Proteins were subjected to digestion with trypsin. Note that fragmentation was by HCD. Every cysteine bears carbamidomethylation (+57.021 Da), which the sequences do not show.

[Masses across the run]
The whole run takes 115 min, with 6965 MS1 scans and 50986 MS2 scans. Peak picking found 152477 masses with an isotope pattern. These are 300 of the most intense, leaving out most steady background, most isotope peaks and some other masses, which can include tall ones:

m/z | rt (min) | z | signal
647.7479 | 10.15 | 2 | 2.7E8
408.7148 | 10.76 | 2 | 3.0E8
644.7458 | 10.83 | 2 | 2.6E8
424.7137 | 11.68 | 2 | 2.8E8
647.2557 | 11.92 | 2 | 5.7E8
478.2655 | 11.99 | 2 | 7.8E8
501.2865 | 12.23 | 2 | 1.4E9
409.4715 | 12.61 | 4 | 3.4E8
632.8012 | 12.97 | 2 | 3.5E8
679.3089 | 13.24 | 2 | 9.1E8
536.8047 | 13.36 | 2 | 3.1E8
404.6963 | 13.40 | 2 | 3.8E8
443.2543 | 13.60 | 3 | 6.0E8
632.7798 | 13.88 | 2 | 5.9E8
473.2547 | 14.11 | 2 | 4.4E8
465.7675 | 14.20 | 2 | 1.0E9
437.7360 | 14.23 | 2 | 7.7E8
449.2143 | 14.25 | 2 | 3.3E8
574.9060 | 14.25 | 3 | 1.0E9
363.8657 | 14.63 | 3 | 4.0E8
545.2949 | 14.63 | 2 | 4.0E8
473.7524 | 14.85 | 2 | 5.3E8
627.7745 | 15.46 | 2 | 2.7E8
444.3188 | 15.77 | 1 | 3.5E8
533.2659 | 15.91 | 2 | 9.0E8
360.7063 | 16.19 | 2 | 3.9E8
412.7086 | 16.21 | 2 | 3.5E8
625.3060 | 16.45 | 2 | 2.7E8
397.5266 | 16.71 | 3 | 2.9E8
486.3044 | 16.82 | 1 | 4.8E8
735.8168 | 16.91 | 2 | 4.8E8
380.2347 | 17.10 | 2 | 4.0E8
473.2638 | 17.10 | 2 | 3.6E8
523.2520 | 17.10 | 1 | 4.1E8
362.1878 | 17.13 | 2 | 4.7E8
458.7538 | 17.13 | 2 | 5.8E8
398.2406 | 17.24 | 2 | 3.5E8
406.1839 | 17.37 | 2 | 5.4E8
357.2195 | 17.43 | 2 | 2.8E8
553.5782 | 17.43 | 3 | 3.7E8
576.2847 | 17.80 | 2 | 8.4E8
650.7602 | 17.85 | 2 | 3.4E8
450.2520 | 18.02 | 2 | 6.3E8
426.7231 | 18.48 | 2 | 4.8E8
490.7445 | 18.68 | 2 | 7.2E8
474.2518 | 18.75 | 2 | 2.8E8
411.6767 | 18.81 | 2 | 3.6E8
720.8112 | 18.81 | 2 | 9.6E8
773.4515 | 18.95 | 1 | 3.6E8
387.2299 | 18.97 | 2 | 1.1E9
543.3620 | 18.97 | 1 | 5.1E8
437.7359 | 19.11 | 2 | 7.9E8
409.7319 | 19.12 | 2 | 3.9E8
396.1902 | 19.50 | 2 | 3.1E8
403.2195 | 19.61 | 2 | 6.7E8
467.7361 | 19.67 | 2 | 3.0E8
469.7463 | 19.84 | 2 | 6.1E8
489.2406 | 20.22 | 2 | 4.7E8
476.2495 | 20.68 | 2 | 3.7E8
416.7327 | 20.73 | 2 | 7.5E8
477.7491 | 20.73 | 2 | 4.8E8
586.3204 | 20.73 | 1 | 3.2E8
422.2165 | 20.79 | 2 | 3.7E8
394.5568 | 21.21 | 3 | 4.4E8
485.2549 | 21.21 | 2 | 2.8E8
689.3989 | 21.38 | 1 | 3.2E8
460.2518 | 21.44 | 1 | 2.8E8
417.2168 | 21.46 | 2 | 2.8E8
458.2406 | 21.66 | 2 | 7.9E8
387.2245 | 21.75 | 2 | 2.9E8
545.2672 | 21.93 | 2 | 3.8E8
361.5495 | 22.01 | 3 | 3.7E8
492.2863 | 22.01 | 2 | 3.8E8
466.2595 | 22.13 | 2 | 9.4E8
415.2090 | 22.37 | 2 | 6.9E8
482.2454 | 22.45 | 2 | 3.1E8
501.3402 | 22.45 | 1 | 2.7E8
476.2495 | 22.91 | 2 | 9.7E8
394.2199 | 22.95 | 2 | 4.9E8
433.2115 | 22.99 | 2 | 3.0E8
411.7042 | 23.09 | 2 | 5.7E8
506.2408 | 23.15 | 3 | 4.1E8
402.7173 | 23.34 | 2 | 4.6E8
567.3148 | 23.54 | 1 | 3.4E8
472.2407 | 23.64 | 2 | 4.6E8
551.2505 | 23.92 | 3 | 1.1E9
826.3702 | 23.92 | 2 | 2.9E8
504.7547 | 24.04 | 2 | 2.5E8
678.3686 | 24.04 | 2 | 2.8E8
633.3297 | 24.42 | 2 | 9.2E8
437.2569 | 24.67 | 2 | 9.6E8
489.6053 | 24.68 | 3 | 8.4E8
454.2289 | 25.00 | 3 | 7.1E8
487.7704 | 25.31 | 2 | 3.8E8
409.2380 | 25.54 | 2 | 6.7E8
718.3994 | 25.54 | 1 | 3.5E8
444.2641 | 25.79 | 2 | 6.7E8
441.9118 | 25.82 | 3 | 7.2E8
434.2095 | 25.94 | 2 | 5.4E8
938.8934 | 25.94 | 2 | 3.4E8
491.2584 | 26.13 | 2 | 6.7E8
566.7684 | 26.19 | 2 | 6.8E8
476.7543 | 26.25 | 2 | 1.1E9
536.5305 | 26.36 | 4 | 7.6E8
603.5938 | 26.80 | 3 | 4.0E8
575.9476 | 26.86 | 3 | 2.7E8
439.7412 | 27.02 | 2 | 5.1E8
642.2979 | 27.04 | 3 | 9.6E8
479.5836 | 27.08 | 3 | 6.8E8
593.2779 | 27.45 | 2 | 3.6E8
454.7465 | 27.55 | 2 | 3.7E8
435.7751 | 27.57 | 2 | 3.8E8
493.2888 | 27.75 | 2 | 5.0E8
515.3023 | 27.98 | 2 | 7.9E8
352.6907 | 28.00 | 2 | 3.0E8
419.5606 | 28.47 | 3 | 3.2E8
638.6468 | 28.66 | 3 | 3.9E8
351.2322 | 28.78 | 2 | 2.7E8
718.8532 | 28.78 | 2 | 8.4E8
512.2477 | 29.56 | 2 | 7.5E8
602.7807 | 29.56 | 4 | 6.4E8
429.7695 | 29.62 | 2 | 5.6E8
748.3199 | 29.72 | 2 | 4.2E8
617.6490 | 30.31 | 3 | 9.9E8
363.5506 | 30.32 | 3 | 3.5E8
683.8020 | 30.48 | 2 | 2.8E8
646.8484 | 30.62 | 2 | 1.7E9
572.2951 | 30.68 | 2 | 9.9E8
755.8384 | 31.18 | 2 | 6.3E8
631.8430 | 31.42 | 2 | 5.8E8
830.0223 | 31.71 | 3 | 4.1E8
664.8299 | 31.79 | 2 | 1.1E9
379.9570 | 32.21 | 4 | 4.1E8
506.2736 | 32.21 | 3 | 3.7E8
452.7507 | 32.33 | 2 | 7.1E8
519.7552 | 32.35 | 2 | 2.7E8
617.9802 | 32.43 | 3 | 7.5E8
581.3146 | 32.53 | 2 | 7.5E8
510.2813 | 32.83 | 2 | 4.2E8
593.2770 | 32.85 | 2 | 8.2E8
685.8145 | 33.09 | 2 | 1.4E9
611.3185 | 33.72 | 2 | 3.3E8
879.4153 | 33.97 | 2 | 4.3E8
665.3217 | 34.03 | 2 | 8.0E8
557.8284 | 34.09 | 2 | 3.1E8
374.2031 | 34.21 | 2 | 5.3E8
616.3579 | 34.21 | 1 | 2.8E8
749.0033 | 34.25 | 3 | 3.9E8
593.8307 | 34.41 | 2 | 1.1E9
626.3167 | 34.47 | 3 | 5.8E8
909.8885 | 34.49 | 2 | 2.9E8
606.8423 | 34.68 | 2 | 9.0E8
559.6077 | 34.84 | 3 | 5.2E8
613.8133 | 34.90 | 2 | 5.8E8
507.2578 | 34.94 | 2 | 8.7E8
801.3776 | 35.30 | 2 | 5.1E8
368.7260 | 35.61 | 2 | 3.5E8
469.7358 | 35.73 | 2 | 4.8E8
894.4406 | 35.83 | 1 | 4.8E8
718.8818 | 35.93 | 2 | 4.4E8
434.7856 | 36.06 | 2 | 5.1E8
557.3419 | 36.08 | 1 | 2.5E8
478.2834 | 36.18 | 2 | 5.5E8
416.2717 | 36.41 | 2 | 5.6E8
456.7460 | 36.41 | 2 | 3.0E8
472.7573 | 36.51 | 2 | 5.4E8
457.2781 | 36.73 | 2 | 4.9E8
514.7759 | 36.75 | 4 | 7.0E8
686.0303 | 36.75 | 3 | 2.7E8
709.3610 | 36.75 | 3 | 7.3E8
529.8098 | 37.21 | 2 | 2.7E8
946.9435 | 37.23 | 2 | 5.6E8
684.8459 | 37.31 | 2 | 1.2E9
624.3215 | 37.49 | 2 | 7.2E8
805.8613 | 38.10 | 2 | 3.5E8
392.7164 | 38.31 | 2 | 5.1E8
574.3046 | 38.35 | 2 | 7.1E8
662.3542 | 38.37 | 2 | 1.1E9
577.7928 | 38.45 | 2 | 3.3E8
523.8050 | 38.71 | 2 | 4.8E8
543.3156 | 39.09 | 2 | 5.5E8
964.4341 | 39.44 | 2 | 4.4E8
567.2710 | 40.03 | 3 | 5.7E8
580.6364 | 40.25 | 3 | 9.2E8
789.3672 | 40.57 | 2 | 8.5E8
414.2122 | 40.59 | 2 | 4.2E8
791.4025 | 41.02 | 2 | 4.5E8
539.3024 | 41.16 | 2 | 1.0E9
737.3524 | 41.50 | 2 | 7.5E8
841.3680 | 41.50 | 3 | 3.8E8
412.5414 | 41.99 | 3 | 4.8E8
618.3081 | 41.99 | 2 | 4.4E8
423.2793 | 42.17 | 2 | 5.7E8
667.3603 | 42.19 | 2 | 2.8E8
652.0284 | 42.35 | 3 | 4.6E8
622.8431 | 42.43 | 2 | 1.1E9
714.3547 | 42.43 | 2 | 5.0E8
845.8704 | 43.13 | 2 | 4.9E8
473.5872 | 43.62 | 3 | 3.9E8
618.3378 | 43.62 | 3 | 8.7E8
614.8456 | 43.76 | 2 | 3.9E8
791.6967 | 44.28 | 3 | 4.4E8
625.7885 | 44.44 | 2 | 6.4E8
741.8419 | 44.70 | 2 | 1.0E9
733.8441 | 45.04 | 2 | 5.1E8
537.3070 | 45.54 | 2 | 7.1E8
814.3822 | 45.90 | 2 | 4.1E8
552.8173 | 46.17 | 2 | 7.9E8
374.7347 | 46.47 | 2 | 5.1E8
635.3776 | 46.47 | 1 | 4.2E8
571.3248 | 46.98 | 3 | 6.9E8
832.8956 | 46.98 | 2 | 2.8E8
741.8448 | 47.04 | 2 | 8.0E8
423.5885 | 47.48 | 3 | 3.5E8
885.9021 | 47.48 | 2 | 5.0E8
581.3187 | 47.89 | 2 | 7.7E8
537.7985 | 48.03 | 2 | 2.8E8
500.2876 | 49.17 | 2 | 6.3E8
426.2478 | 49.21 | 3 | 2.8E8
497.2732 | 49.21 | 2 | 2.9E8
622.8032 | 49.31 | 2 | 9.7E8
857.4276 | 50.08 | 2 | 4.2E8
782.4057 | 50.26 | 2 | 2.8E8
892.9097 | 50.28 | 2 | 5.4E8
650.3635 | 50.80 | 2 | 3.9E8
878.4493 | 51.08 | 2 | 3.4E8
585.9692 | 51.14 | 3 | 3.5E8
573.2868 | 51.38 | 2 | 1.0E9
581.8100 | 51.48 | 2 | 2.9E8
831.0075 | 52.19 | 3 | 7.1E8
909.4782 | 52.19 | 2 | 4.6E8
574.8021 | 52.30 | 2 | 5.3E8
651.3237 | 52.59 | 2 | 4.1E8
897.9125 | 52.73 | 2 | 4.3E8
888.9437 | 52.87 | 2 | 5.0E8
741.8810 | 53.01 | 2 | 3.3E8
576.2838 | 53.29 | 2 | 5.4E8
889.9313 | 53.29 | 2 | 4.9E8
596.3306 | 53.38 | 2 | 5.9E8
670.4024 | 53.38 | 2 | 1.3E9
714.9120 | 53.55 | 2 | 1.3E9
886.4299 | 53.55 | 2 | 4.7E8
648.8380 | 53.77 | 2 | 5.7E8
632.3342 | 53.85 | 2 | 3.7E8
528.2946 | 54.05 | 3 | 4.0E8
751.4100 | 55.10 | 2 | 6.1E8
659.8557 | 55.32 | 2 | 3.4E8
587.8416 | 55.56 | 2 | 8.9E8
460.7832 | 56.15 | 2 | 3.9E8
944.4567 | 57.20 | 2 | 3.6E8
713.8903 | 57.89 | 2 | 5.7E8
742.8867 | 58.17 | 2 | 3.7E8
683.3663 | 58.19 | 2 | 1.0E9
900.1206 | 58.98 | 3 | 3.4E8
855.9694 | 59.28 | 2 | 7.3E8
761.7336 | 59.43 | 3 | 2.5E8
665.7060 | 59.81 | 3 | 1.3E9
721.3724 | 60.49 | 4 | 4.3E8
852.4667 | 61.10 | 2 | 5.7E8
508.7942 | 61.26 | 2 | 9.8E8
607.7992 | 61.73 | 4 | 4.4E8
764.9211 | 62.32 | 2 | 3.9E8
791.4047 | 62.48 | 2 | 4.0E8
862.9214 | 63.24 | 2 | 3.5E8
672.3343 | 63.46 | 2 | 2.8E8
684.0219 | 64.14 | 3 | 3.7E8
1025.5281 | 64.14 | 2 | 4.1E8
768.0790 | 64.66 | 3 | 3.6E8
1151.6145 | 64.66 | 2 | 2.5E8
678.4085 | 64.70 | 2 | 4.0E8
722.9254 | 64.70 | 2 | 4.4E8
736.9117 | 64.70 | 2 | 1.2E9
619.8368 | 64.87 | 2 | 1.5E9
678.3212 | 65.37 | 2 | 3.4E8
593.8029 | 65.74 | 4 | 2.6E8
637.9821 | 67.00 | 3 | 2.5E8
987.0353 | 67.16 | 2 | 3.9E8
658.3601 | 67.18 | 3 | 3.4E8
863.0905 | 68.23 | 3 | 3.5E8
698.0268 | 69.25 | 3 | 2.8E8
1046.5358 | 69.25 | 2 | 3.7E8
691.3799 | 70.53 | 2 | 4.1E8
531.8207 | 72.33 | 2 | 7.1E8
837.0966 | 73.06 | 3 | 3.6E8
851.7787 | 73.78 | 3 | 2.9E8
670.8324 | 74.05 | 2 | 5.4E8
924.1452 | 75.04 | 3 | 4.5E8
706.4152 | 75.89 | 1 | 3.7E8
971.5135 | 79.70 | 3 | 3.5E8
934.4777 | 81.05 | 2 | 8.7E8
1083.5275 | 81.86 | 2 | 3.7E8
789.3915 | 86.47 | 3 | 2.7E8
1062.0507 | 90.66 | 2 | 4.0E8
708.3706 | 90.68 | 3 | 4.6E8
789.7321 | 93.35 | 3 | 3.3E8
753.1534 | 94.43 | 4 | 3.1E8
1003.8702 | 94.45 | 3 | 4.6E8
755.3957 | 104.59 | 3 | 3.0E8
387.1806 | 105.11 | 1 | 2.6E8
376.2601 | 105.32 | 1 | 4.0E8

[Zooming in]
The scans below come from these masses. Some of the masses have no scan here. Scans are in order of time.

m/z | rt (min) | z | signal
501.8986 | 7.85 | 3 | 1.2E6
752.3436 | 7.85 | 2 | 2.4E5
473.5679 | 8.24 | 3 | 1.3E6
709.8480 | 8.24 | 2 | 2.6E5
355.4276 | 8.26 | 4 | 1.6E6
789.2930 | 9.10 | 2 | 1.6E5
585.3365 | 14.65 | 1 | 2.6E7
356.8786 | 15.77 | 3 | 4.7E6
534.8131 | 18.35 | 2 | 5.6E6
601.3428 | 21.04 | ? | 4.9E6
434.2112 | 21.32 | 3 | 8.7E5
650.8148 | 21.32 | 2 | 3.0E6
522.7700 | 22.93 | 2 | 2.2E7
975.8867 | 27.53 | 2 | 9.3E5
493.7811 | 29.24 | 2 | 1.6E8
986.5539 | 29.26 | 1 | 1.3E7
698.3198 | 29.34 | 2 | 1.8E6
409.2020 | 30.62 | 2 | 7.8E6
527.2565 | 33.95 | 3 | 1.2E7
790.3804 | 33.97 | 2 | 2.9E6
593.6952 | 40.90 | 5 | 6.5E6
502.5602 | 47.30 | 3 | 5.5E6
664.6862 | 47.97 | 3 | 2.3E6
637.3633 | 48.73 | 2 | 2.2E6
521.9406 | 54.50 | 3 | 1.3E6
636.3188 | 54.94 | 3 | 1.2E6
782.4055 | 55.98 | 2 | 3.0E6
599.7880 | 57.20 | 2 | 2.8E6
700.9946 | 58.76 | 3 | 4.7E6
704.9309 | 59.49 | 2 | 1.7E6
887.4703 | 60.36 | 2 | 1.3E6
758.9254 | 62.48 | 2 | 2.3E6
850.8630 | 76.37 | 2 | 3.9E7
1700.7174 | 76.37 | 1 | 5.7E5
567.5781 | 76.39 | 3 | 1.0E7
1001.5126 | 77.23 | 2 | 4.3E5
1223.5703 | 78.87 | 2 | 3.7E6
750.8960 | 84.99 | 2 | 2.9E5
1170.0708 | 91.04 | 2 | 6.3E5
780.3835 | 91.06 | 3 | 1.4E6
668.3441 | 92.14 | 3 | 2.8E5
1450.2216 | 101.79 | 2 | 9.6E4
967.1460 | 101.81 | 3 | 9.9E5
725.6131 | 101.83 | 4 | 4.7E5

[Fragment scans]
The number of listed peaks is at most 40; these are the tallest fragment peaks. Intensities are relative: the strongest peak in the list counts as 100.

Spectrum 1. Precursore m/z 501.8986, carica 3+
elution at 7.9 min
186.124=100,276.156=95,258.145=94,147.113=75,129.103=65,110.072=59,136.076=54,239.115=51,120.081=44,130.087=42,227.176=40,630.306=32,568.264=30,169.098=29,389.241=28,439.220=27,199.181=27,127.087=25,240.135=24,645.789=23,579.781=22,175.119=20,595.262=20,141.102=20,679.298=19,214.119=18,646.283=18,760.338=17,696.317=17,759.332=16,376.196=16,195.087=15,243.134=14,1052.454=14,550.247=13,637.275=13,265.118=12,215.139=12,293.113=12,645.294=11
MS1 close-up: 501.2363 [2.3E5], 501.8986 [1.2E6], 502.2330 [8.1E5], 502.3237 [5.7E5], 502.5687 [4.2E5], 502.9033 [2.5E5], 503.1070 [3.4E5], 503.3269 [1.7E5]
Peptide: NVTHNNQQEYEK 99%
Assigned peaks: y1 +K 147.113 | y2 +E 276.156 | y3 +Y 439.220 | y4 +E 568.264 | y5 +Q 696.317 | y8 +NNQ 1052.454 | y9++ +H 595.262 | y10++ +T 645.789 | b2 +NV 214.119 | b11++ 679.298 | y1-H2O 129.103 | y1-NH3 130.087 | y2-H2O 258.145 | y4-H2O 550.247 | y10-NH3++ 637.275 | a2 186.124 | TH internal 239.115 | EY-CO internal 265.118 | EY internal 293.113 | imm(H) 110.072 | imm(Y) 136.076

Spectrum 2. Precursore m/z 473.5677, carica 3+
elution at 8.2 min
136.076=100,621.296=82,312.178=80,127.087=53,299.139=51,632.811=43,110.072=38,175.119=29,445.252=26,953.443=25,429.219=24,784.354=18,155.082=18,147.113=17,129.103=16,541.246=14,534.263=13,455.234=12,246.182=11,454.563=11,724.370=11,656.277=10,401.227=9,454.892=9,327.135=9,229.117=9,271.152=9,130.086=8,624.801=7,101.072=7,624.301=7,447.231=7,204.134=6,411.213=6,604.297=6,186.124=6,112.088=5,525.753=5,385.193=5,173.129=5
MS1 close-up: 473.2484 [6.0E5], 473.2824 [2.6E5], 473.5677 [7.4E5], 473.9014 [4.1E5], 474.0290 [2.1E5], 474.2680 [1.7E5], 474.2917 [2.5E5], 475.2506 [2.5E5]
Peptide: GPGGRPLQDGGDHR 90%
Assigned peaks: y1 +R 175.119 | y2 +H 312.178 | y5 +GGD 541.246 | y6 +D 656.277 | y11++ 604.297 | y12++ +G 632.811 | y13+++ +P 454.563 | b2 +GP 155.082 | y12-NH3++ 624.301 | a2 127.087 | GGR internal 271.152 | imm(Q) 101.072 | imm(H) 110.072 | imm(R-NH3) 112.088 | y12-NH3++ M+1 624.801
Looks chimeric with: YYSSSANR (2+), giving b2 327.135 | y4 447.231 | y5 534.263 | y6 621.296 | y7 784.354

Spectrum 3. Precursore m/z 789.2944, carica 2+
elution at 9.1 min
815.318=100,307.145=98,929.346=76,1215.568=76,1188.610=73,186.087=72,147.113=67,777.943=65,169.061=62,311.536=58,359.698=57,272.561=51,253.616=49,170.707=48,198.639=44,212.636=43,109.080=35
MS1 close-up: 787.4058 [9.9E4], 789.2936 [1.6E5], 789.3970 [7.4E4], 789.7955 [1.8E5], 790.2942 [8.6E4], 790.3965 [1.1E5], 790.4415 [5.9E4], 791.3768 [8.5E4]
Peptide: GQTCDSNGQCYCK 90%
Assigned peaks: y1 +K 147.113 | y2 +C 307.145 | y6 815.318 | b2 +GQ 186.087 | b2-NH3 169.061

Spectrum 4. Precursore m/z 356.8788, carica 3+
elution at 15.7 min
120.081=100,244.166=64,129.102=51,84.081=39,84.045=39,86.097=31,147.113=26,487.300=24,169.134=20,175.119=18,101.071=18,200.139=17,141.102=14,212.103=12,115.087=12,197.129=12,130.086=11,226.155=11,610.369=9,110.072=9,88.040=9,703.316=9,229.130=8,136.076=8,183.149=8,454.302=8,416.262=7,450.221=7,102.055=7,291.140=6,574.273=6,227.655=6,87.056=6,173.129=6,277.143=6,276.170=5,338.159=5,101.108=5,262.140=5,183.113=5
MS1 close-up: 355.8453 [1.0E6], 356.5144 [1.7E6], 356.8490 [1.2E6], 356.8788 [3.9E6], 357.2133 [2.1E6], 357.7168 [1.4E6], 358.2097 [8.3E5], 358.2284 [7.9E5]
Peptide: FKPNQPLPK 98%
Assigned peaks: y1 +K 147.113 | y2 +P 244.166 | y4 +PL 454.302 | y4++ 227.655 | b2 +FK 276.170 | y1-H2O 129.102 | y1-NH3 130.086 | y2-H2O 226.155 | imm(Q-NH3) 84.045 | imm(K-NH3) 84.081 | imm(L/I) 86.097 | imm(N) 87.056 | imm(Q) 101.071 | imm(K) 101.108 | imm(F) 120.081

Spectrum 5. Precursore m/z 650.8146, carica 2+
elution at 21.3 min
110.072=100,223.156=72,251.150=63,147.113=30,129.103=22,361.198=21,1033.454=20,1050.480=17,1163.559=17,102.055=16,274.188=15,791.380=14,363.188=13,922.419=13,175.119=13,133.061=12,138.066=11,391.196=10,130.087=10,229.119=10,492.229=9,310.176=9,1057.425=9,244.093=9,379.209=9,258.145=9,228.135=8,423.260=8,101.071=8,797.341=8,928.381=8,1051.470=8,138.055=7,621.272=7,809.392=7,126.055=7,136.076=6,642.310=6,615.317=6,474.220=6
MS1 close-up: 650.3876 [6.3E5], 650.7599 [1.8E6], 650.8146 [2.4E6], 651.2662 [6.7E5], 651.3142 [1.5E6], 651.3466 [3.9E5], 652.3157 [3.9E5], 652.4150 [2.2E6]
Peptide: HLQMGLEESEK 99%
Assigned peaks: y1 +K 147.113 | y3 +SE 363.188 | y4 +E 492.229 | y5 +E 621.272 | y7 +GL 791.380 | y8 +M 922.419 | y9 +Q 1050.480 | y10 +L 1163.559 | b2 +HL 251.150 | b3 +Q 379.209 | b7 809.392 | y1-H2O 129.103 | y1-NH3 130.087 | y2-H2O 258.145 | y4-H2O 474.220 | y9-NH3 1033.454 | b3-H2O 361.198 | a2 223.156 | imm(Q) 101.071 | imm(E) 102.055 | imm(H) 110.072
Looks chimeric with: DQEMNYEESR (2+), giving y1 175.119 | b2 244.093 | y3 391.196 | y6 797.341 | y7 928.381 | y8 1057.425

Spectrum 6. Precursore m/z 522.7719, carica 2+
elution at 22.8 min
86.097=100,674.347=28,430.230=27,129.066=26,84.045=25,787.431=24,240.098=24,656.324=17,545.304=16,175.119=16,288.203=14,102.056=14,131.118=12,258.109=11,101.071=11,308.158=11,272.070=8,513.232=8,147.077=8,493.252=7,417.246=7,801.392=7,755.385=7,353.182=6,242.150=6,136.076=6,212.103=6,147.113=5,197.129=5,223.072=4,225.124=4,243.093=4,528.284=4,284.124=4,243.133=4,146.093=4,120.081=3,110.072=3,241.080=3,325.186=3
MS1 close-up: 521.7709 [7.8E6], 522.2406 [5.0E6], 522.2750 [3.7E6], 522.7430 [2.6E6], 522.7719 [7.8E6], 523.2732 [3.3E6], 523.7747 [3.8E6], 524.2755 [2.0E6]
Peptide: EQIEQELR 99%
Assigned peaks: y1 +R 175.119 | y2 +L 288.203 | y3 +E 417.246 | y4 +Q 545.304 | y5 +E 674.347 | y6 +I 787.431 | b2 +EQ 258.109 | y4-NH3 528.284 | b2-H2O 240.098 | b2-NH3 241.080 | b3-H2O 353.182 | a1 102.056 | IE-H2O internal 225.124 | QI internal 242.150 | IE internal 243.133 | imm(E-H2O) 84.045 | imm(L/I) 86.097 | imm(Q) 101.071

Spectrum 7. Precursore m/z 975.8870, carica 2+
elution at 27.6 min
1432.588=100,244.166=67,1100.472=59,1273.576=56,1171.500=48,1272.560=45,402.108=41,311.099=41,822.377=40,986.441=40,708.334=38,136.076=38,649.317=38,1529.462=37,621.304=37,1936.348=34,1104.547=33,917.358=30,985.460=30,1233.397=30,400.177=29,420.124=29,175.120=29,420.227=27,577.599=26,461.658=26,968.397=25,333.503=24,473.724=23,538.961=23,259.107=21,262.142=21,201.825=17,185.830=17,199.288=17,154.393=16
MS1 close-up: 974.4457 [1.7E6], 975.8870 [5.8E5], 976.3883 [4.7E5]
Peptide: DGSCVCTADYNSNSCLK 99%
Assigned peaks: y3 +CLK 420.227 | y5 +NS 621.304 | y6 +S 708.334 | y7 +N 822.377 | y8 +Y 985.460 | y9 +D 1100.472 | y10 +A 1171.500 | y11 +T 1272.560 | y12 +C 1432.588 | b4 420.124 | y8-NH3 968.397 | b4-H2O 402.108 | imm(Y) 136.076

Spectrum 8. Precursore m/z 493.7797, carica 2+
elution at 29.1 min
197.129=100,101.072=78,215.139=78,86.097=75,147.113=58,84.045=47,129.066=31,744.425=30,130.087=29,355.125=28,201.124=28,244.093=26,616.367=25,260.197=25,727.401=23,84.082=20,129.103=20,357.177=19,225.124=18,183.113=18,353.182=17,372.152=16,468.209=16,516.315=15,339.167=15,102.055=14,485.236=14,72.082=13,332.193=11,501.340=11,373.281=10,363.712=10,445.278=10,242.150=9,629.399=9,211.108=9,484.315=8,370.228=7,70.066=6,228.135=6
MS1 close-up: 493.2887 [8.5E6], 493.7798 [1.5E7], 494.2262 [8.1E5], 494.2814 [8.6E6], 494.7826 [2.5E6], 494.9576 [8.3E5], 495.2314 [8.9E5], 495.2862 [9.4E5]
Peptide: EIQDQLIK 99%
Assigned peaks: y1 +K 147.113 | y2 +I 260.197 | y3 +L 373.281 | y4 +Q 501.340 | y5 +D 616.367 | y6 +Q 744.425 | y1-H2O 129.103 | y1-NH3 130.087 | y4-NH3 484.315 | y6-NH3 727.401 | y6-H2O++ 363.712 | b2-H2O 225.124 | b3-H2O 353.182 | b4-H2O 468.209 | a1 102.055 | a2 215.139 | IQ internal 242.150 | QD internal 244.093 | QDQ internal 372.152 | IQDQ internal 485.236 | imm(E-H2O) 84.045 | imm(K-NH3) 84.082 | imm(L/I) 86.097 | imm(Q) 101.072
Looks chimeric with: EVQLALNAK (2+), giving y3 332.193 | b3 357.177 | y4 445.278 | y5 516.315 | y6 629.399

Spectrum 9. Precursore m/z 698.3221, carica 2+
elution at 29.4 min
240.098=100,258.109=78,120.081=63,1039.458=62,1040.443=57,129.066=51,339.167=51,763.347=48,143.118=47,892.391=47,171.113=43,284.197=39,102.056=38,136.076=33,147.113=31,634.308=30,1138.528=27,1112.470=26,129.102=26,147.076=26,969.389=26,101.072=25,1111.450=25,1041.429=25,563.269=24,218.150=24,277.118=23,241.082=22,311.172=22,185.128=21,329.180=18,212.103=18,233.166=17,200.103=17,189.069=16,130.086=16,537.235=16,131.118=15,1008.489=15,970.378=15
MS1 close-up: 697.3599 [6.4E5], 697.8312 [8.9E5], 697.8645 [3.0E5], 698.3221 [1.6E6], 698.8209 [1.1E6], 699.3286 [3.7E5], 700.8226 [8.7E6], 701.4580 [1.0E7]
Peptide: EQVFEEASEEAK 99%
Assigned peaks: y1 +K 147.113 | y2 +A 218.150 | y5 +SEE 563.269 | y6 +A 634.308 | y7 +E 763.347 | y8 +E 892.391 | y9 +F 1039.458 | y10 +V 1138.528 | b2 +EQ 258.109 | y1-H2O 129.102 | y1-NH3 130.086 | b2-H2O 240.098 | b2-NH3 241.082 | b3-H2O 339.167 | a1 102.056 | a3 329.180 | FE internal 277.118 | imm(Q) 101.072 | imm(F) 120.081

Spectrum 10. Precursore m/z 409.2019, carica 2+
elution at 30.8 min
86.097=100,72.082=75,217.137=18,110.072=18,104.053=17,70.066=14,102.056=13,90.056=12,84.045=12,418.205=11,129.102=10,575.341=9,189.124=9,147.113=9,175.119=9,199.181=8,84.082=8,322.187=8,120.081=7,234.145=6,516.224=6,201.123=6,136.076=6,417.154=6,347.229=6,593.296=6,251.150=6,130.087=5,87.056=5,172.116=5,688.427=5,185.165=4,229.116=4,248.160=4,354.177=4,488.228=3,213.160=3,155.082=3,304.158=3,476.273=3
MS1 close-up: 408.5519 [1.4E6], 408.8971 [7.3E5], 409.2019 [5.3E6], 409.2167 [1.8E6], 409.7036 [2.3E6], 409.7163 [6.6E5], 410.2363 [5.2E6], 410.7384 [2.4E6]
Peptide: unidentified

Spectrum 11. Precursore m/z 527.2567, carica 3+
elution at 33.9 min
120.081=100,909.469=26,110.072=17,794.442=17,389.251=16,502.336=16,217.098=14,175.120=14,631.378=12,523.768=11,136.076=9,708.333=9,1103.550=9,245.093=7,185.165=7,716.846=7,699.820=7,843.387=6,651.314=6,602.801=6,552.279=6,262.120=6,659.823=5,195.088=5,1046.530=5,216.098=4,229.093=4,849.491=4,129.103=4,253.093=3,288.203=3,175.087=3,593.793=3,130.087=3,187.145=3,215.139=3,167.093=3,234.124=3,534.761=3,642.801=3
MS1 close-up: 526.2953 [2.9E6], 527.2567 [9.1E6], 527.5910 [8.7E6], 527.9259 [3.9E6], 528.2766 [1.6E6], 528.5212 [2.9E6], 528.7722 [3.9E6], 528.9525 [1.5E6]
Peptide: FNNTGHDYEITLR 99%
Assigned peaks: y1 +R 175.120 | y2 +L 288.203 | y3 +T 389.251 | y4 +I 502.336 | y5 +E 631.378 | y6 +Y 794.442 | y7 +D 909.469 | y8 +H 1046.530 | y8++ 523.768 | y9 +G 1103.550 | y9++ 552.279 | y10++ +T 602.801 | y11++ +N 659.823 | y12++ +N 716.846 | b2 +FN 262.120 | y10-H2O++ 593.793 | y11-NH3++ 651.314 | y12-NH3++ 708.333 | b2-NH3 245.093 | a2 234.124 | GH-CO internal 167.093 | IT-CO internal 187.145 | GH internal 195.088 | IT internal 215.139 | NT internal 216.098 | NN internal 229.093 | HD internal 253.093 | imm(H) 110.072 | imm(F) 120.081 | imm(Y) 136.076

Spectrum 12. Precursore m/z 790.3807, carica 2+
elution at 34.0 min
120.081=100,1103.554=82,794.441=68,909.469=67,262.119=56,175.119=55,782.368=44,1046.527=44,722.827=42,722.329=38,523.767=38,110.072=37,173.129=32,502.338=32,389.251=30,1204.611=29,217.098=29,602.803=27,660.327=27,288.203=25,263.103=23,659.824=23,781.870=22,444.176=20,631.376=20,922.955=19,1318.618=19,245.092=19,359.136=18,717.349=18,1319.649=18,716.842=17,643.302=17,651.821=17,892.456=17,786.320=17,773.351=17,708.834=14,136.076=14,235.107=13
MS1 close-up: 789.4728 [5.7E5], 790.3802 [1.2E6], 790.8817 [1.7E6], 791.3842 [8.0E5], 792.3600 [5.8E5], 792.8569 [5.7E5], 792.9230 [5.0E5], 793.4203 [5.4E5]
The same neutral mass as scan 11, in a different charge state and at about the same time. Shared peaks include scan 11's y6, y7, y8, y8++, y9, y10++, y11++ and y12++.
Peptide: FNNTGHDYEITLR 99%
Assigned peaks: y1 +R 175.119 | y2 +L 288.203 | y3 +T 389.251 | y4 +I 502.338 | y5 +E 631.376 | y6 +Y 794.441 | y7 +D 909.469 | y8 +H 1046.527 | y8++ 523.767 | y9 +G 1103.554 | y10++ +T 602.803 | y11++ +N 659.824 | y12++ +N 716.842 | b2 +FN 262.119 | b7 786.320 | b2-NH3 245.092 | b3-NH3 359.136 | p-NH3++ 781.870 | imm(H) 110.072 | imm(F) 120.081 | imm(Y) 136.076 | y11++ M+1 660.327 | y12++ M+1 717.349

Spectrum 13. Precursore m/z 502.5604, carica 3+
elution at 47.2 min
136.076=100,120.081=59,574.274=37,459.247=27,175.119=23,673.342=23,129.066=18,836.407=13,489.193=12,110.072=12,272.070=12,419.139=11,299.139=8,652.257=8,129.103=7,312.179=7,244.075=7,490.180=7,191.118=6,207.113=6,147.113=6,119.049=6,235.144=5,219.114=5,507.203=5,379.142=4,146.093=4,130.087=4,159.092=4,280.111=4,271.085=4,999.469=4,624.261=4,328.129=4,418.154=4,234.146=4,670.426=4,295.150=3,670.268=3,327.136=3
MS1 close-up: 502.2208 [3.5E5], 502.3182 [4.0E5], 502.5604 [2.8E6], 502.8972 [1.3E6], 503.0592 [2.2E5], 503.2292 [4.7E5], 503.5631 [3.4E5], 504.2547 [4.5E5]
Peptide: QCFAYYVDFHR 99%
Assigned peaks: y1 +R 175.119 | y2 +H 312.179 | y3 +F 459.247 | y4 +D 574.274 | y5 +V 673.342 | y6 +Y 836.407 | y7 +Y 999.469 | b4 507.203 | b5 +Y 670.268 | y2-NH3 295.150 | b2-H2O 271.085 | b2-NH3 272.070 | b3-H2O 418.154 | b3-NH3 419.139 | b4-H2O 489.193 | b4-NH3 490.180 | b5-H2O 652.257 | FA-CO internal 191.118 | FA internal 219.114 | YY-CO internal 299.139 | YY internal 327.136 | CFA internal 379.142 | imm(H) 110.072 | imm(F) 120.081 | imm(Y) 136.076

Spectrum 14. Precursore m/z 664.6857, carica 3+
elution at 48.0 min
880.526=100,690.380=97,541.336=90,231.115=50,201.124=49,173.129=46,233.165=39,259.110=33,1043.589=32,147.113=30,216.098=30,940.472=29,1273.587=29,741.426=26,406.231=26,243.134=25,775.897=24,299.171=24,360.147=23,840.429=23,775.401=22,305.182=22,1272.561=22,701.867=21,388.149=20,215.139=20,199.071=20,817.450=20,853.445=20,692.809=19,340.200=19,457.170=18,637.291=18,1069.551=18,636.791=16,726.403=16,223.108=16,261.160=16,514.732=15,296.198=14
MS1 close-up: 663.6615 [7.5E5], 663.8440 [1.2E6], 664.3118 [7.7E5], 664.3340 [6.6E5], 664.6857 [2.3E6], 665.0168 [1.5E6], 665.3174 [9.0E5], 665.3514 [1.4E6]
Peptide: LSLEFTEEYPNKPPTVK 90%
Assigned peaks: y1 +K 147.113 | y5 541.336 | y8 +PNK 880.526 | y9 +Y 1043.589 | y12++ +TEE 701.867 | y13++ +F 775.401 | b2 +LS 201.124 | b3-H2O 296.198 | a2 173.129 | PNK internal 340.200 | y13++ M+1 775.897

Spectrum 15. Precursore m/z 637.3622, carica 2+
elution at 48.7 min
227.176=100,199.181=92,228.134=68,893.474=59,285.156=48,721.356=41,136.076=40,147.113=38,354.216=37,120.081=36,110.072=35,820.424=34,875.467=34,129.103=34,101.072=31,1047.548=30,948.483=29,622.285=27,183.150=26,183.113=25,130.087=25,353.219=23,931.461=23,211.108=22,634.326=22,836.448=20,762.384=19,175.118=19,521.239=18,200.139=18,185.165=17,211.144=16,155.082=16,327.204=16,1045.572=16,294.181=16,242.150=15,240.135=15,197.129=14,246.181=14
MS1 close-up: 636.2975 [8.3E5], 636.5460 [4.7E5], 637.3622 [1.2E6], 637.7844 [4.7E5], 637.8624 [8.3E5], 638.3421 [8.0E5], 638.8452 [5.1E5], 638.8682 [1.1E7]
Peptide: LLVQVVSQMEK 99%
Assigned peaks: y1 +K 147.113 | y5 622.285 | y6 +V 721.356 | y7 +V 820.424 | y8 +Q 948.483 | y9 +V 1047.548 | b2 +LL 227.176 | y1-H2O 129.103 | y1-NH3 130.087 | y8-NH3 931.461 | a2 199.181 | VQV internal 327.204 | imm(Q) 101.072

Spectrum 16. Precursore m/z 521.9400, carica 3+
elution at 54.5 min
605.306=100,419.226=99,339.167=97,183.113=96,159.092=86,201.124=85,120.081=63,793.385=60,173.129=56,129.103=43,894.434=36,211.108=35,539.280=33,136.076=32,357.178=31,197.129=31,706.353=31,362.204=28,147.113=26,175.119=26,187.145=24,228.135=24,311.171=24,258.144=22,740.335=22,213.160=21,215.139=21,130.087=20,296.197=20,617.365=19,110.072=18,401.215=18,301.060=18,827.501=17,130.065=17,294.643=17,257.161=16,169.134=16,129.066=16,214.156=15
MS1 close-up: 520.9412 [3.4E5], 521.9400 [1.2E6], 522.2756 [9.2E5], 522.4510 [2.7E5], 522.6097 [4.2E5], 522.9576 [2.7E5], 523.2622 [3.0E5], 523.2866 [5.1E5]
Peptide: EVQLSLTSTWGSQK 99%
Assigned peaks: y1 +K 147.113 | y3 +SQ 362.204 | y4 +G 419.226 | y5 +W 605.306 | y6 +T 706.353 | y7 +S 793.385 | y8 +T 894.434 | b3 +EVQ 357.178 | y1-H2O 129.103 | y1-NH3 130.087 | y2-H2O 257.161 | y2-NH3 258.144 | y4-H2O 401.215 | y5-NH3++ 294.643 | b2-H2O 211.108 | b3-H2O 339.167 | b5-H2O 539.280 | a2 201.124 | LT-CO internal 187.145 | LT-H2O internal 197.129 | LT internal 215.139 | VQ internal 228.135 | imm(W) 159.092

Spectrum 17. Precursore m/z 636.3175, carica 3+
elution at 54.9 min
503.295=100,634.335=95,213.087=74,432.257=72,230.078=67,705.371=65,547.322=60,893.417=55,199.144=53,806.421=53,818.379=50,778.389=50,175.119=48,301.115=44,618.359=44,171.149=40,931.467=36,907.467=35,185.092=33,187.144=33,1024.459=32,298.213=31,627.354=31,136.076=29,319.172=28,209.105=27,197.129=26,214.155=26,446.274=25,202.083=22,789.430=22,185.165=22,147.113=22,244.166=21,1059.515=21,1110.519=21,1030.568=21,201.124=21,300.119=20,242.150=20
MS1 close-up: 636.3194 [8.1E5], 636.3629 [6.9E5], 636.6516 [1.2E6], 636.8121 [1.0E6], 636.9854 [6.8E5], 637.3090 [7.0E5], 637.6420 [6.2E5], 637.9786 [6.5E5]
Peptide: VVVLGAGDTAMDCATSALR 99%
Assigned peaks: y1 +R 175.119 | y4 +SAL 446.274 | y5 +T 547.322 | y6 +A 618.359 | y7 +C 778.389 | y8 +D 893.417 | y9 +M 1024.459 | b2 +VV 199.144 | b3 +V 298.213 | a2 171.149 | LGA internal 242.150
Looks chimeric with: NDANPATHGFVTSPDITTAMAISGR (4+), giving b2 230.078 | b3 301.115 | y3 319.172 | y4 432.257 | y5 503.295 | y6 634.335 | y7 705.371 | y8 806.421 | y9 907.467

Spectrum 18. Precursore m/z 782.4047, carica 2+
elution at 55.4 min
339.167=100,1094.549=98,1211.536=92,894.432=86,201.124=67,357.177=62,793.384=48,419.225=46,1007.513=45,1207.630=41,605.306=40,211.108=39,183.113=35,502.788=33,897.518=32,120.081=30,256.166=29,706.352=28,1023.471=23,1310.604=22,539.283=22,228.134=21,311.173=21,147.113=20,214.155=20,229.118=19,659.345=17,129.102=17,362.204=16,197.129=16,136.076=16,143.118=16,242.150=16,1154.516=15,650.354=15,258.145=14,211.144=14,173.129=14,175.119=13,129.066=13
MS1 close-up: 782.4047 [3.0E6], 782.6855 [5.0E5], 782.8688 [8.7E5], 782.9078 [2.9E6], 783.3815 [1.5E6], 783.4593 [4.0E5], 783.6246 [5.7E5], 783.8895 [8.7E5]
The same neutral mass as scan 16, in a different charge state. Shared peaks include that scan's b3, y1, y3, y4, y5, y6, y7 and y8.
Peptide: EVQLSLTSTWGSQK 99%
Assigned peaks: y1 +K 147.113 | y3 +SQ 362.204 | y4 +G 419.225 | y5 +W 605.306 | y6 +T 706.352 | y7 +S 793.384 | y8 +T 894.432 | y9 +L 1007.513 | y10 +S 1094.549 | y11 +L 1207.630 | b2 +EV 229.118 | b3 +Q 357.177 | y1-H2O 129.102 | y2-NH3 258.145 | y12-H2O++ 659.345 | b2-H2O 211.108 | b3-H2O 339.167 | b5-H2O 539.283 | a2 201.124 | QL-CO internal 214.155 | VQ internal 228.134 | QL internal 242.150

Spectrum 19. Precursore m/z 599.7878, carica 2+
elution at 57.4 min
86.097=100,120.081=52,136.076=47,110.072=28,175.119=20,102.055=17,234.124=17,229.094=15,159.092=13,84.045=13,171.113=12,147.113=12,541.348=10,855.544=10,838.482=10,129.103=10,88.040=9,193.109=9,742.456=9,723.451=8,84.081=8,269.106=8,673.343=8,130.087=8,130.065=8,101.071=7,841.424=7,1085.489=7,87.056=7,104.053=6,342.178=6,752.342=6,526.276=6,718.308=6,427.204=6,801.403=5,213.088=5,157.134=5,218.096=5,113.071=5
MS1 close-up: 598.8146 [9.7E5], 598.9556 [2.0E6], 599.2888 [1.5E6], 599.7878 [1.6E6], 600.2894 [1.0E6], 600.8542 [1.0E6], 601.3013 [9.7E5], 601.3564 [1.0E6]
Peptide: LGEFFDDLDK 90%
Assigned peaks: y1 +K 147.113 | y6 752.342 | y9 +GEF 1085.489 | b2 +LG 171.113 | y1-H2O 129.103 | y1-NH3 130.087 | imm(E-H2O) 84.045 | imm(K-NH3) 84.081 | imm(L/I) 86.097 | imm(D) 88.040 | imm(E) 102.055 | imm(F) 120.081
Looks chimeric with: HMFTAELYQFVHDR (3+), giving y1 175.119 | b2 269.106 | y3 427.204 | y4 526.276 | y5 673.343 | y6 801.403

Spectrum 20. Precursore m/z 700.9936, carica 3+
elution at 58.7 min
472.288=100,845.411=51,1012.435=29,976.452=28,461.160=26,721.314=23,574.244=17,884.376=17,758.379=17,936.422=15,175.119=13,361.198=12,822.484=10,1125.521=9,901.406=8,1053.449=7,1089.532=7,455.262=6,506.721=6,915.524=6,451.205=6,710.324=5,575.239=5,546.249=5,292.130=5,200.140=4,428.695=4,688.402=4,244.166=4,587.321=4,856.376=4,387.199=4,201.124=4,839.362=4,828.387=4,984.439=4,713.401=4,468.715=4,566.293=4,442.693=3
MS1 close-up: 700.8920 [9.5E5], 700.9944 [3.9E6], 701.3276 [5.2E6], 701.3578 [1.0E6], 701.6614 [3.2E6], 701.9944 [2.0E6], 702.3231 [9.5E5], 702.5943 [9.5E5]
Peptide: CYHIFYQIMSGNDPSLR 99%
Assigned peaks: y1 +R 175.119 | y4 +PSL 472.288 | y5 +D 587.321 | y7 +GN 758.379 | y8 +S 845.411 | y9 +M 976.452 | y10 +I 1089.532 | b3 +CYH 461.160 | b4 +I 574.244 | b5 +F 721.314 | b6 +Y 884.376 | b6++ 442.693 | b7 +Q 1012.435 | b7++ 506.721 | b8 +I 1125.521 | y4-NH3 455.262 | y8-NH3 828.387 | a4 546.249 | a6 856.376 | a7 984.439 | SL internal 201.124 | YQ internal 292.130

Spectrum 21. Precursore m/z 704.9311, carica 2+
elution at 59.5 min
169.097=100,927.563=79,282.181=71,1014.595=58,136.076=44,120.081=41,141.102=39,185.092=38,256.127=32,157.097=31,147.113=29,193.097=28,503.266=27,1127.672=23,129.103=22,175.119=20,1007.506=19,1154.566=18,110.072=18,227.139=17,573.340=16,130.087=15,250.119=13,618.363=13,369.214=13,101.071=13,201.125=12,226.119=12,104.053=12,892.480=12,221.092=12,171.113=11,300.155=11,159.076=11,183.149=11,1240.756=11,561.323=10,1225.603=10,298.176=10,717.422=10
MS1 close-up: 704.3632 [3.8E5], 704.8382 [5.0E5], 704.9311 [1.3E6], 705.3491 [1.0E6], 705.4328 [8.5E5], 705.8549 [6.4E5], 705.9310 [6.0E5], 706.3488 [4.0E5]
Peptide: PALLSPIVSGSVLR 99%
Assigned peaks: y1 +R 175.119 | y6 618.363 | y7 +V 717.422 | y9 +PI 927.563 | y10 +S 1014.595 | y11 +L 1127.672 | y12 +L 1240.756 | b2 +PA 169.097 | b3 +L 282.181 | a2 141.102 | SP-CO internal 157.097 | SP internal 185.092 | LS internal 201.125 | LSP internal 298.176

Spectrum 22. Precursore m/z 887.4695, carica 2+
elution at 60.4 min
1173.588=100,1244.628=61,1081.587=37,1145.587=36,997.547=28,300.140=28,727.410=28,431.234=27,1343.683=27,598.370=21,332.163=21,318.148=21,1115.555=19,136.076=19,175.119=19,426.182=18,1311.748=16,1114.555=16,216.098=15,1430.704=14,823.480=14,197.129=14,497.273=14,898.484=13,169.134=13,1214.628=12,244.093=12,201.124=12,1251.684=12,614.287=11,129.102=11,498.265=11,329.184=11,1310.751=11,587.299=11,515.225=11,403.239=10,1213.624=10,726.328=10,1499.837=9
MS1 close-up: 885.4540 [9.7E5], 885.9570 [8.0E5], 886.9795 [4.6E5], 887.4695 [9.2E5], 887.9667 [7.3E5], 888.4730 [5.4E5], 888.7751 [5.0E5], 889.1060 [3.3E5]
Peptide: VSMLVAPSFDEPNIVR 90%
Assigned peaks: y1 +R 175.119 | y5 598.370 | y6 +E 727.410 | y10 1173.588 | y10++ 587.299 | y11 +A 1244.628 | y12 +V 1343.683 | b3 +VSM 318.148 | b4 +L 431.234 | b3-H2O 300.140 | a4 403.239 | SML internal 332.163

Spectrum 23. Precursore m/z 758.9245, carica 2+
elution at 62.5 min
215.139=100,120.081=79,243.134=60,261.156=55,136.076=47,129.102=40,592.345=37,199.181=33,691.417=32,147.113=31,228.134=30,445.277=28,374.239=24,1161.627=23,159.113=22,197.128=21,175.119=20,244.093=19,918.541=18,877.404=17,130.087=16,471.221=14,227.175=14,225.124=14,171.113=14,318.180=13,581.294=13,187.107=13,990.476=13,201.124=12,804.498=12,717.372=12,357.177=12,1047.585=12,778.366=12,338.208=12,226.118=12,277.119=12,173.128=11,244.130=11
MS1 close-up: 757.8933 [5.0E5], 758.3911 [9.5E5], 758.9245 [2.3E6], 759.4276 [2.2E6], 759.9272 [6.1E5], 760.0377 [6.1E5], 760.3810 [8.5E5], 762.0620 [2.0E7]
Peptide: ELLNENIVFAINK 99%
Assigned peaks: y1 +K 147.113 | y2 +N 261.156 | y3 +I 374.239 | y4 +A 445.277 | y5 +F 592.345 | y6 +V 691.417 | y7 +I 804.498 | y8 +N 918.541 | y9 +E 1047.585 | y10 +N 1161.627 | b2 +EL 243.134 | y1-H2O 129.102 | y1-NH3 130.087 | y2-NH3 244.130 | b2-H2O 225.124 | b3-H2O 338.208 | b5-H2O 581.294 | a2 215.139 | LL-CO internal 199.181 | LL internal 227.175 | LN internal 228.134 | NE internal 244.093 | VFA internal 318.180 | LNE internal 357.177 | LNEN internal 471.221 | imm(F) 120.081

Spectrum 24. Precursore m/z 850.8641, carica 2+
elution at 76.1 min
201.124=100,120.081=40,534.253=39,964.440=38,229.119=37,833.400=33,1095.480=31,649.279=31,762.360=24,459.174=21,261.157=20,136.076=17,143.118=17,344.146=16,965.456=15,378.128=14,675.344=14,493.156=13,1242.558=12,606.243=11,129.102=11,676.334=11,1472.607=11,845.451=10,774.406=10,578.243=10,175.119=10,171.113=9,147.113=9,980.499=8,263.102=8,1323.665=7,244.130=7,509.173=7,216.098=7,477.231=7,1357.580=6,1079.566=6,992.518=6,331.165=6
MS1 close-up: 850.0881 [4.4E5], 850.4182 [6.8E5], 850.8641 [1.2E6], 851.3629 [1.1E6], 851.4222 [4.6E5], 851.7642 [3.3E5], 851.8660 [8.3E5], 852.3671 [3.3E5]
Peptide: DIDDFMMALDGSENK 99%
Assigned peaks: y1 +K 147.113 | y2 +N 261.157 | y4 +SE 477.231 | y5 +G 534.253 | y6 +D 649.279 | y7 +L 762.360 | y8 +A 833.400 | y9 +M 964.440 | y10 +M 1095.480 | y11 +F 1242.558 | y12 +D 1357.580 | y13 +D 1472.607 | b2 +DI 229.119 | b3 +D 344.146 | b4 +D 459.174 | b5 +F 606.243 | y1-H2O 129.102 | y2-NH3 244.130 | a2 201.124 | a5 578.243 | DF internal 263.102 | DDF internal 378.128 | DDFM internal 509.173 | imm(F) 120.081

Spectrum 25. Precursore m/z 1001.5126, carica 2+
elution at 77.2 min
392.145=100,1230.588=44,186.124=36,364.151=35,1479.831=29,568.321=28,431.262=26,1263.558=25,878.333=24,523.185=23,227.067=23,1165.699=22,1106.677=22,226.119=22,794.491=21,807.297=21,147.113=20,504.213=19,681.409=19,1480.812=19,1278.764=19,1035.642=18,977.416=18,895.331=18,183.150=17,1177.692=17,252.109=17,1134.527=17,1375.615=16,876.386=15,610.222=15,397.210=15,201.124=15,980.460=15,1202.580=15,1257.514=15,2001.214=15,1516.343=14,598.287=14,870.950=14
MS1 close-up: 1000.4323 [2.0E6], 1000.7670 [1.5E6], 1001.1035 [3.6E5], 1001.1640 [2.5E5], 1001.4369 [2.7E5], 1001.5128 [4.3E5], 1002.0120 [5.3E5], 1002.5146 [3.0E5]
Peptide: [Acetyl]-SDFMSNTAALQLLHNAVK 99%
Assigned peaks: y1 +K 147.113 | y4 +NAV 431.262 | y5 +H 568.321 | y6 +L 681.409 | y7 +L 794.491 | y9 +LQ 1035.642 | y10 +A 1106.677 | y11 +A 1177.692 | y12 +T 1278.764 | y14 +SN 1479.831 | b3 +[Acetyl]-SDF 392.145 | b4 +M 523.185 | b5 +S 610.222 | y16-NH3++ 870.950 | b2-H2O 227.067 | b7-H2O 807.297 | b8-H2O 878.333 | a3 364.151 | HN internal 252.109

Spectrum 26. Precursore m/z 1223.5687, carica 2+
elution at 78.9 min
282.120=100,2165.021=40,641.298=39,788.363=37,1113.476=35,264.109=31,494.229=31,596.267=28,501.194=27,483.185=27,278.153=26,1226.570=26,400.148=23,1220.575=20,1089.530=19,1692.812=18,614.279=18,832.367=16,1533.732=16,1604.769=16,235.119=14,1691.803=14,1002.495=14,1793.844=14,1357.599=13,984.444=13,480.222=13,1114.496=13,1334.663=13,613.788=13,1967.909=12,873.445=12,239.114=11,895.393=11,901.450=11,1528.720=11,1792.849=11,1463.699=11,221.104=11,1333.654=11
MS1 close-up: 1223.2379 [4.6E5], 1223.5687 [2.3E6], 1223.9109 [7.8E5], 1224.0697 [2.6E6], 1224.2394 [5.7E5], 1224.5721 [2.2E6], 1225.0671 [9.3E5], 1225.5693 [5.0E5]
Peptide: SGHPTSSTSAAEIMSTLFFSEMK 99%
Assigned peaks: y2 +MK 278.153 | y4 +SE 494.229 | y5 +F 641.298 | y6 +F 788.363 | y7 +L 901.450 | y8 +T 1002.495 | y9 +S 1089.530 | y10 +M 1220.575 | y11 +I 1333.654 | y13 +AE 1533.732 | y14 +A 1604.769 | y15 +S 1691.803 | y16 +T 1792.849 | y20 2165.021 | b3 +SGH 282.120 | b5 +PT 480.222 | b11 984.444 | b12 +E 1113.476 | b13 +I 1226.570 | b13++ 613.788 | b14 +M 1357.599 | b3-H2O 264.109 | b10-H2O 895.393 | HP internal 235.119 | y11 M+1 1334.663 | y15 M+1 1692.812 | y16 M+1 1793.844

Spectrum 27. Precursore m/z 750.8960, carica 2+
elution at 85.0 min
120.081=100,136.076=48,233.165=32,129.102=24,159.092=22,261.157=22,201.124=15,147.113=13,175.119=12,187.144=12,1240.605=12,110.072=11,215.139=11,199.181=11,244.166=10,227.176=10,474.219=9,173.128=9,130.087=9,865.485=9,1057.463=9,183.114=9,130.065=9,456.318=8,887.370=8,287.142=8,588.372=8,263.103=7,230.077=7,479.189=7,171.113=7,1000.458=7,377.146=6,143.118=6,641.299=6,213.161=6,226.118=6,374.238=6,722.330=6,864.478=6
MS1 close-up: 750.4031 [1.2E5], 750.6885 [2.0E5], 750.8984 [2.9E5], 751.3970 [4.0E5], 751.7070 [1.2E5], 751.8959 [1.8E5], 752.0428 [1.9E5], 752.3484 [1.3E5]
Peptide: LFDNFFETLINK 90%
Assigned peaks: y1 +K 147.113 | y3 +IN 374.238 | y5 +TL 588.372 | y7 +FE 864.478 | b2 +LF 261.157 | b10 1240.605 | y1-H2O 129.102 | y1-NH3 130.087 | a2 233.165 | FDN internal 377.146 | imm(F) 120.081

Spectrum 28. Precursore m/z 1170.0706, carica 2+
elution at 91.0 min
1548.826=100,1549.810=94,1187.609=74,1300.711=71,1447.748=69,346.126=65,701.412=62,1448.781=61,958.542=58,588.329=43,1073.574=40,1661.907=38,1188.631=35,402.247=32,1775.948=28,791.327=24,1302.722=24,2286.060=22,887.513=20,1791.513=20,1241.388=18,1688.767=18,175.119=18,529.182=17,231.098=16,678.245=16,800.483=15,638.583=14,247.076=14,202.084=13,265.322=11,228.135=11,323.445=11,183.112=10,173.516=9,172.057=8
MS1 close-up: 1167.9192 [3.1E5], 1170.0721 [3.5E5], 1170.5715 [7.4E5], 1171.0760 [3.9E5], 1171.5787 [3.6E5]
Peptide: TEDMSNLTFLNDASVLWNLR 99%
Assigned peaks: y1 +R 175.119 | y3 +NL 402.247 | y4 +W 588.329 | y5 +L 701.412 | y6 +V 800.483 | y7 +S 887.513 | y8 +A 958.542 | y9 +D 1073.574 | y10 +N 1187.609 | y11 +L 1300.711 | y12 +F 1447.748 | y13 +T 1548.826 | y14 +L 1661.907 | y15 +N 1775.948 | b2 +TE 231.098 | b3 +D 346.126 | b6 +MSN 678.245 | b7 +L 791.327 | SN internal 202.084 | NL internal 228.135 | DM internal 247.076

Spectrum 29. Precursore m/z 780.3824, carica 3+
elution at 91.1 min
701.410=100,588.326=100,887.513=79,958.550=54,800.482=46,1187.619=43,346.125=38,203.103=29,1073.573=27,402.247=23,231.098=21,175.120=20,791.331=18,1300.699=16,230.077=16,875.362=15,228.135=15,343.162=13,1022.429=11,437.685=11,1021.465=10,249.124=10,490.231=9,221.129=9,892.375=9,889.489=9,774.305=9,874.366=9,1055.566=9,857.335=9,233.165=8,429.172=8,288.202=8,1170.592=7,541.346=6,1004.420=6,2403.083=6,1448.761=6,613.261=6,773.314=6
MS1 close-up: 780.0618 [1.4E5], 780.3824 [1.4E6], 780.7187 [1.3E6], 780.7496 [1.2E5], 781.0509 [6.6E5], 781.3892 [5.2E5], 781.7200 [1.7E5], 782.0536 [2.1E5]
Same neutral mass as scan 28, in a different charge state and at about the same time. The peaks in common include scan 28's y4, y5, y6, y7, y8, y9, y10 and y11.
Peptide: TEDMSNLTFLNDASVLWNLR 99%
Assigned peaks: y1 +R 175.120 | y2 +L 288.202 | y3 +N 402.247 | y4 +W 588.326 | y5 +L 701.410 | y6 +V 800.482 | y7 +S 887.513 | y8 +A 958.550 | y9 +D 1073.573 | y10 +N 1187.619 | y11 +L 1300.699 | b2 +TE 231.098 | b3 +D 346.125 | b7 791.331 | b8 +T 892.375 | y9-H2O 1055.566 | y10-NH3 1170.592 | b7-H2O 773.314 | b7-NH3 774.305 | b8-H2O 874.366 | a2 203.103 | TF-CO internal 221.129 | NL internal 228.135 | ND internal 230.077 | TF internal 249.124 | LND internal 343.162 | FLND internal 490.231

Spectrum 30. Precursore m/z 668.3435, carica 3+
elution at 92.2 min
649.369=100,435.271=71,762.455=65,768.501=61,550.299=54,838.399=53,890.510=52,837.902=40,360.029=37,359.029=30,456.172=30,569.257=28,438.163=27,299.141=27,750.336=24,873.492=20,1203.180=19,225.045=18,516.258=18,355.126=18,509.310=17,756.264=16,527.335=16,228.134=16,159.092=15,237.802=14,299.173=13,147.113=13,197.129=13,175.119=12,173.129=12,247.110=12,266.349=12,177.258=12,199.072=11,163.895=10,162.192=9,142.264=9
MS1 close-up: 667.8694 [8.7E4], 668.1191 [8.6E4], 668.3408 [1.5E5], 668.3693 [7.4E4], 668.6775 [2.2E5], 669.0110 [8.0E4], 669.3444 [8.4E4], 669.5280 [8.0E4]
Peptide: EDQTLYYTVQLVDLFR 90%
Assigned peaks: y1 +R 175.119 | y3 +LF 435.271 | y4 +D 550.299 | y5 +V 649.369 | y6 +L 762.455 | y7 +Q 890.510 | b6 750.336 | y7-NH3 873.492 | b3-H2O 355.126 | b4-H2O 456.172 | b5-H2O 569.257 | VQ internal 228.134

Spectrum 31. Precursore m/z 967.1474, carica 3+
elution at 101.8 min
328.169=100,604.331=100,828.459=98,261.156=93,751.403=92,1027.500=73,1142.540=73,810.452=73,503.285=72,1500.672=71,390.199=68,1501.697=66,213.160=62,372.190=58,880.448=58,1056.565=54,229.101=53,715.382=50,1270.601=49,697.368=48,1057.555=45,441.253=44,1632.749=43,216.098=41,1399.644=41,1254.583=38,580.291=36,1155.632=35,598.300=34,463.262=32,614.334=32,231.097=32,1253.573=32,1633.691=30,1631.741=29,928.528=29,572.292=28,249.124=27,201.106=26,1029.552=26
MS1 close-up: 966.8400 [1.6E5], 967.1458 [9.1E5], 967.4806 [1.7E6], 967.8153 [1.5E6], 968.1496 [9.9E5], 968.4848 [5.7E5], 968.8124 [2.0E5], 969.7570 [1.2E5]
Peptide: VLSQWTLPMVLMTEQDFEFTLENK 99%
Assigned peaks: y2 +NK 261.156 | y3 +E 390.199 | y4 +L 503.285 | y5 +T 604.331 | y6 +F 751.403 | y7 +E 880.448 | y8 +F 1027.500 | y9 +D 1142.540 | y10 +Q 1270.601 | y11 +E 1399.644 | y12 +T 1500.672 | y13 +M 1631.741 | b2 +VL 213.160 | b5 +SQW 614.334 | b6 +T 715.382 | b7 +L 828.459 | b9 +PM 1056.565 | b10 +V 1155.632 | y3-H2O 372.190 | y10-NH3 1253.573 | b6-H2O 697.368 | b7-H2O 810.452 | PM-CO internal 201.106 | SQ internal 216.098 | PM internal 229.101 | TE internal 231.097 | FT internal 249.124 | PMV internal 328.169 | LPMV internal 441.253 | PMVLM internal 572.292 | y10-NH3 M+1 1254.583 | y13 M+1 1632.749

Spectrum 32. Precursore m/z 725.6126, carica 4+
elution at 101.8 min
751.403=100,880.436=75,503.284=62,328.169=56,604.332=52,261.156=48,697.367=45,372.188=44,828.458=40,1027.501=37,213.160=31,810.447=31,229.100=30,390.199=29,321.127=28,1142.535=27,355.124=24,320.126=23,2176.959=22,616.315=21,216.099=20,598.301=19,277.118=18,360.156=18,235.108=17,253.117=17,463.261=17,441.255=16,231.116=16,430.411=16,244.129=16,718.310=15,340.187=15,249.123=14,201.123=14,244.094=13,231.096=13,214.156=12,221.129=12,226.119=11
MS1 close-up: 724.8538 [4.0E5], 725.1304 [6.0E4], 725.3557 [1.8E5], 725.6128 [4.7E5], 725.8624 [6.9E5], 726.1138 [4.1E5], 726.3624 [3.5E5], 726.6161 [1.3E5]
Same neutral mass as scan 31, at another charge and at about the same time. Shared peaks include scan 31's y2, y3, y4, y5, y6, y7, y8 and y9.
Peptide: VLSQWTLPMVLMTEQDFEFTLENK 90%
Assigned peaks: y2 +NK 261.156 | y3 +E 390.199 | y4 +L 503.284 | y5 +T 604.332 | y6 +F 751.403 | y7 +E 880.436 | y8 +F 1027.501 | y9 +D 1142.535 | b2 +VL 213.160 | b7 828.458 | y2-NH3 244.129 | y3-H2O 372.188 | b6-H2O 697.367 | b7-H2O 810.447 | LS internal 201.123 | SQ internal 216.099 | FT-CO internal 221.129 | PM internal 229.100 | TE internal 231.096 | MV internal 231.116 | QD internal 244.094 | FT internal 249.123 | FE internal 277.118 | PMV internal 328.169 | LPMV internal 441.255

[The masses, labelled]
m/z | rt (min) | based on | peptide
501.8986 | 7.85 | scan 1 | NVTHNNQQEYEK
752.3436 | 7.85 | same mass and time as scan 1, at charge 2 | NVTHNNQQEYEK
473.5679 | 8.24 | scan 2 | GPGGRPLQDGGDHR
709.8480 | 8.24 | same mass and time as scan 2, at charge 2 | GPGGRPLQDGGDHR
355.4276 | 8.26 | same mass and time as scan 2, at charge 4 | GPGGRPLQDGGDHR
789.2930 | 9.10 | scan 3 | GQTCDSNGQCYCK
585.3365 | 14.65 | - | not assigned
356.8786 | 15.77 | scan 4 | FKPNQPLPK
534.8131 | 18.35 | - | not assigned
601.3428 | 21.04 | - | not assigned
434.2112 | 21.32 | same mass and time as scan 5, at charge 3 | HLQMGLEESEK
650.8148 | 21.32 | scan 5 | HLQMGLEESEK
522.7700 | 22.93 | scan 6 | EQIEQELR
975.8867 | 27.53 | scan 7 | DGSCVCTADYNSNSCLK
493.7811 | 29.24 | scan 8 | EIQDQLIK
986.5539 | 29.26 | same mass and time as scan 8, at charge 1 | EIQDQLIK
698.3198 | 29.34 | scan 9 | EQVFEEASEEAK
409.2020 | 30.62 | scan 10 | not assigned
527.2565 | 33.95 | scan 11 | FNNTGHDYEITLR
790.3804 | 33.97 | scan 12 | FNNTGHDYEITLR
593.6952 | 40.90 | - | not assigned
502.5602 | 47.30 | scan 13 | QCFAYYVDFHR
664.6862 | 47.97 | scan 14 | LSLEFTEEYPNKPPTVK
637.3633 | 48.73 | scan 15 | LLVQVVSQMEK
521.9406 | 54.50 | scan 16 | EVQLSLTSTWGSQK
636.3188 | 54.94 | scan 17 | VVVLGAGDTAMDCATSALR
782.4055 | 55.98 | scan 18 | EVQLSLTSTWGSQK
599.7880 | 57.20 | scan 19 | LGEFFDDLDK
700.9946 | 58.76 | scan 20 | CYHIFYQIMSGNDPSLR
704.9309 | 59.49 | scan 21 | PALLSPIVSGSVLR
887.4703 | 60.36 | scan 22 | VSMLVAPSFDEPNIVR
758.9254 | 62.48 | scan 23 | ELLNENIVFAINK
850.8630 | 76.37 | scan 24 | DIDDFMMALDGSENK
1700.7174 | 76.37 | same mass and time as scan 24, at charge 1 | DIDDFMMALDGSENK
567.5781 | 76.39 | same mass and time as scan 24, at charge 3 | DIDDFMMALDGSENK
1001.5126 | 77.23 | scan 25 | [Acetyl]-SDFMSNTAALQLLHNAVK
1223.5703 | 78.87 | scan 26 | SGHPTSSTSAAEIMSTLFFSEMK
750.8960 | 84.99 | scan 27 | LFDNFFETLINK
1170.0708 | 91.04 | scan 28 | TEDMSNLTFLNDASVLWNLR
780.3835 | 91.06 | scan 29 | TEDMSNLTFLNDASVLWNLR
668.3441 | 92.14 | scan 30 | EDQTLYYTVQLVDLFR
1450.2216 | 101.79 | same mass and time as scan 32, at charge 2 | VLSQWTLPMVLMTEQDFEFTLENK
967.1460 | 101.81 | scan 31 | VLSQWTLPMVLMTEQDFEFTLENK
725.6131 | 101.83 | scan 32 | VLSQWTLPMVLMTEQDFEFTLENK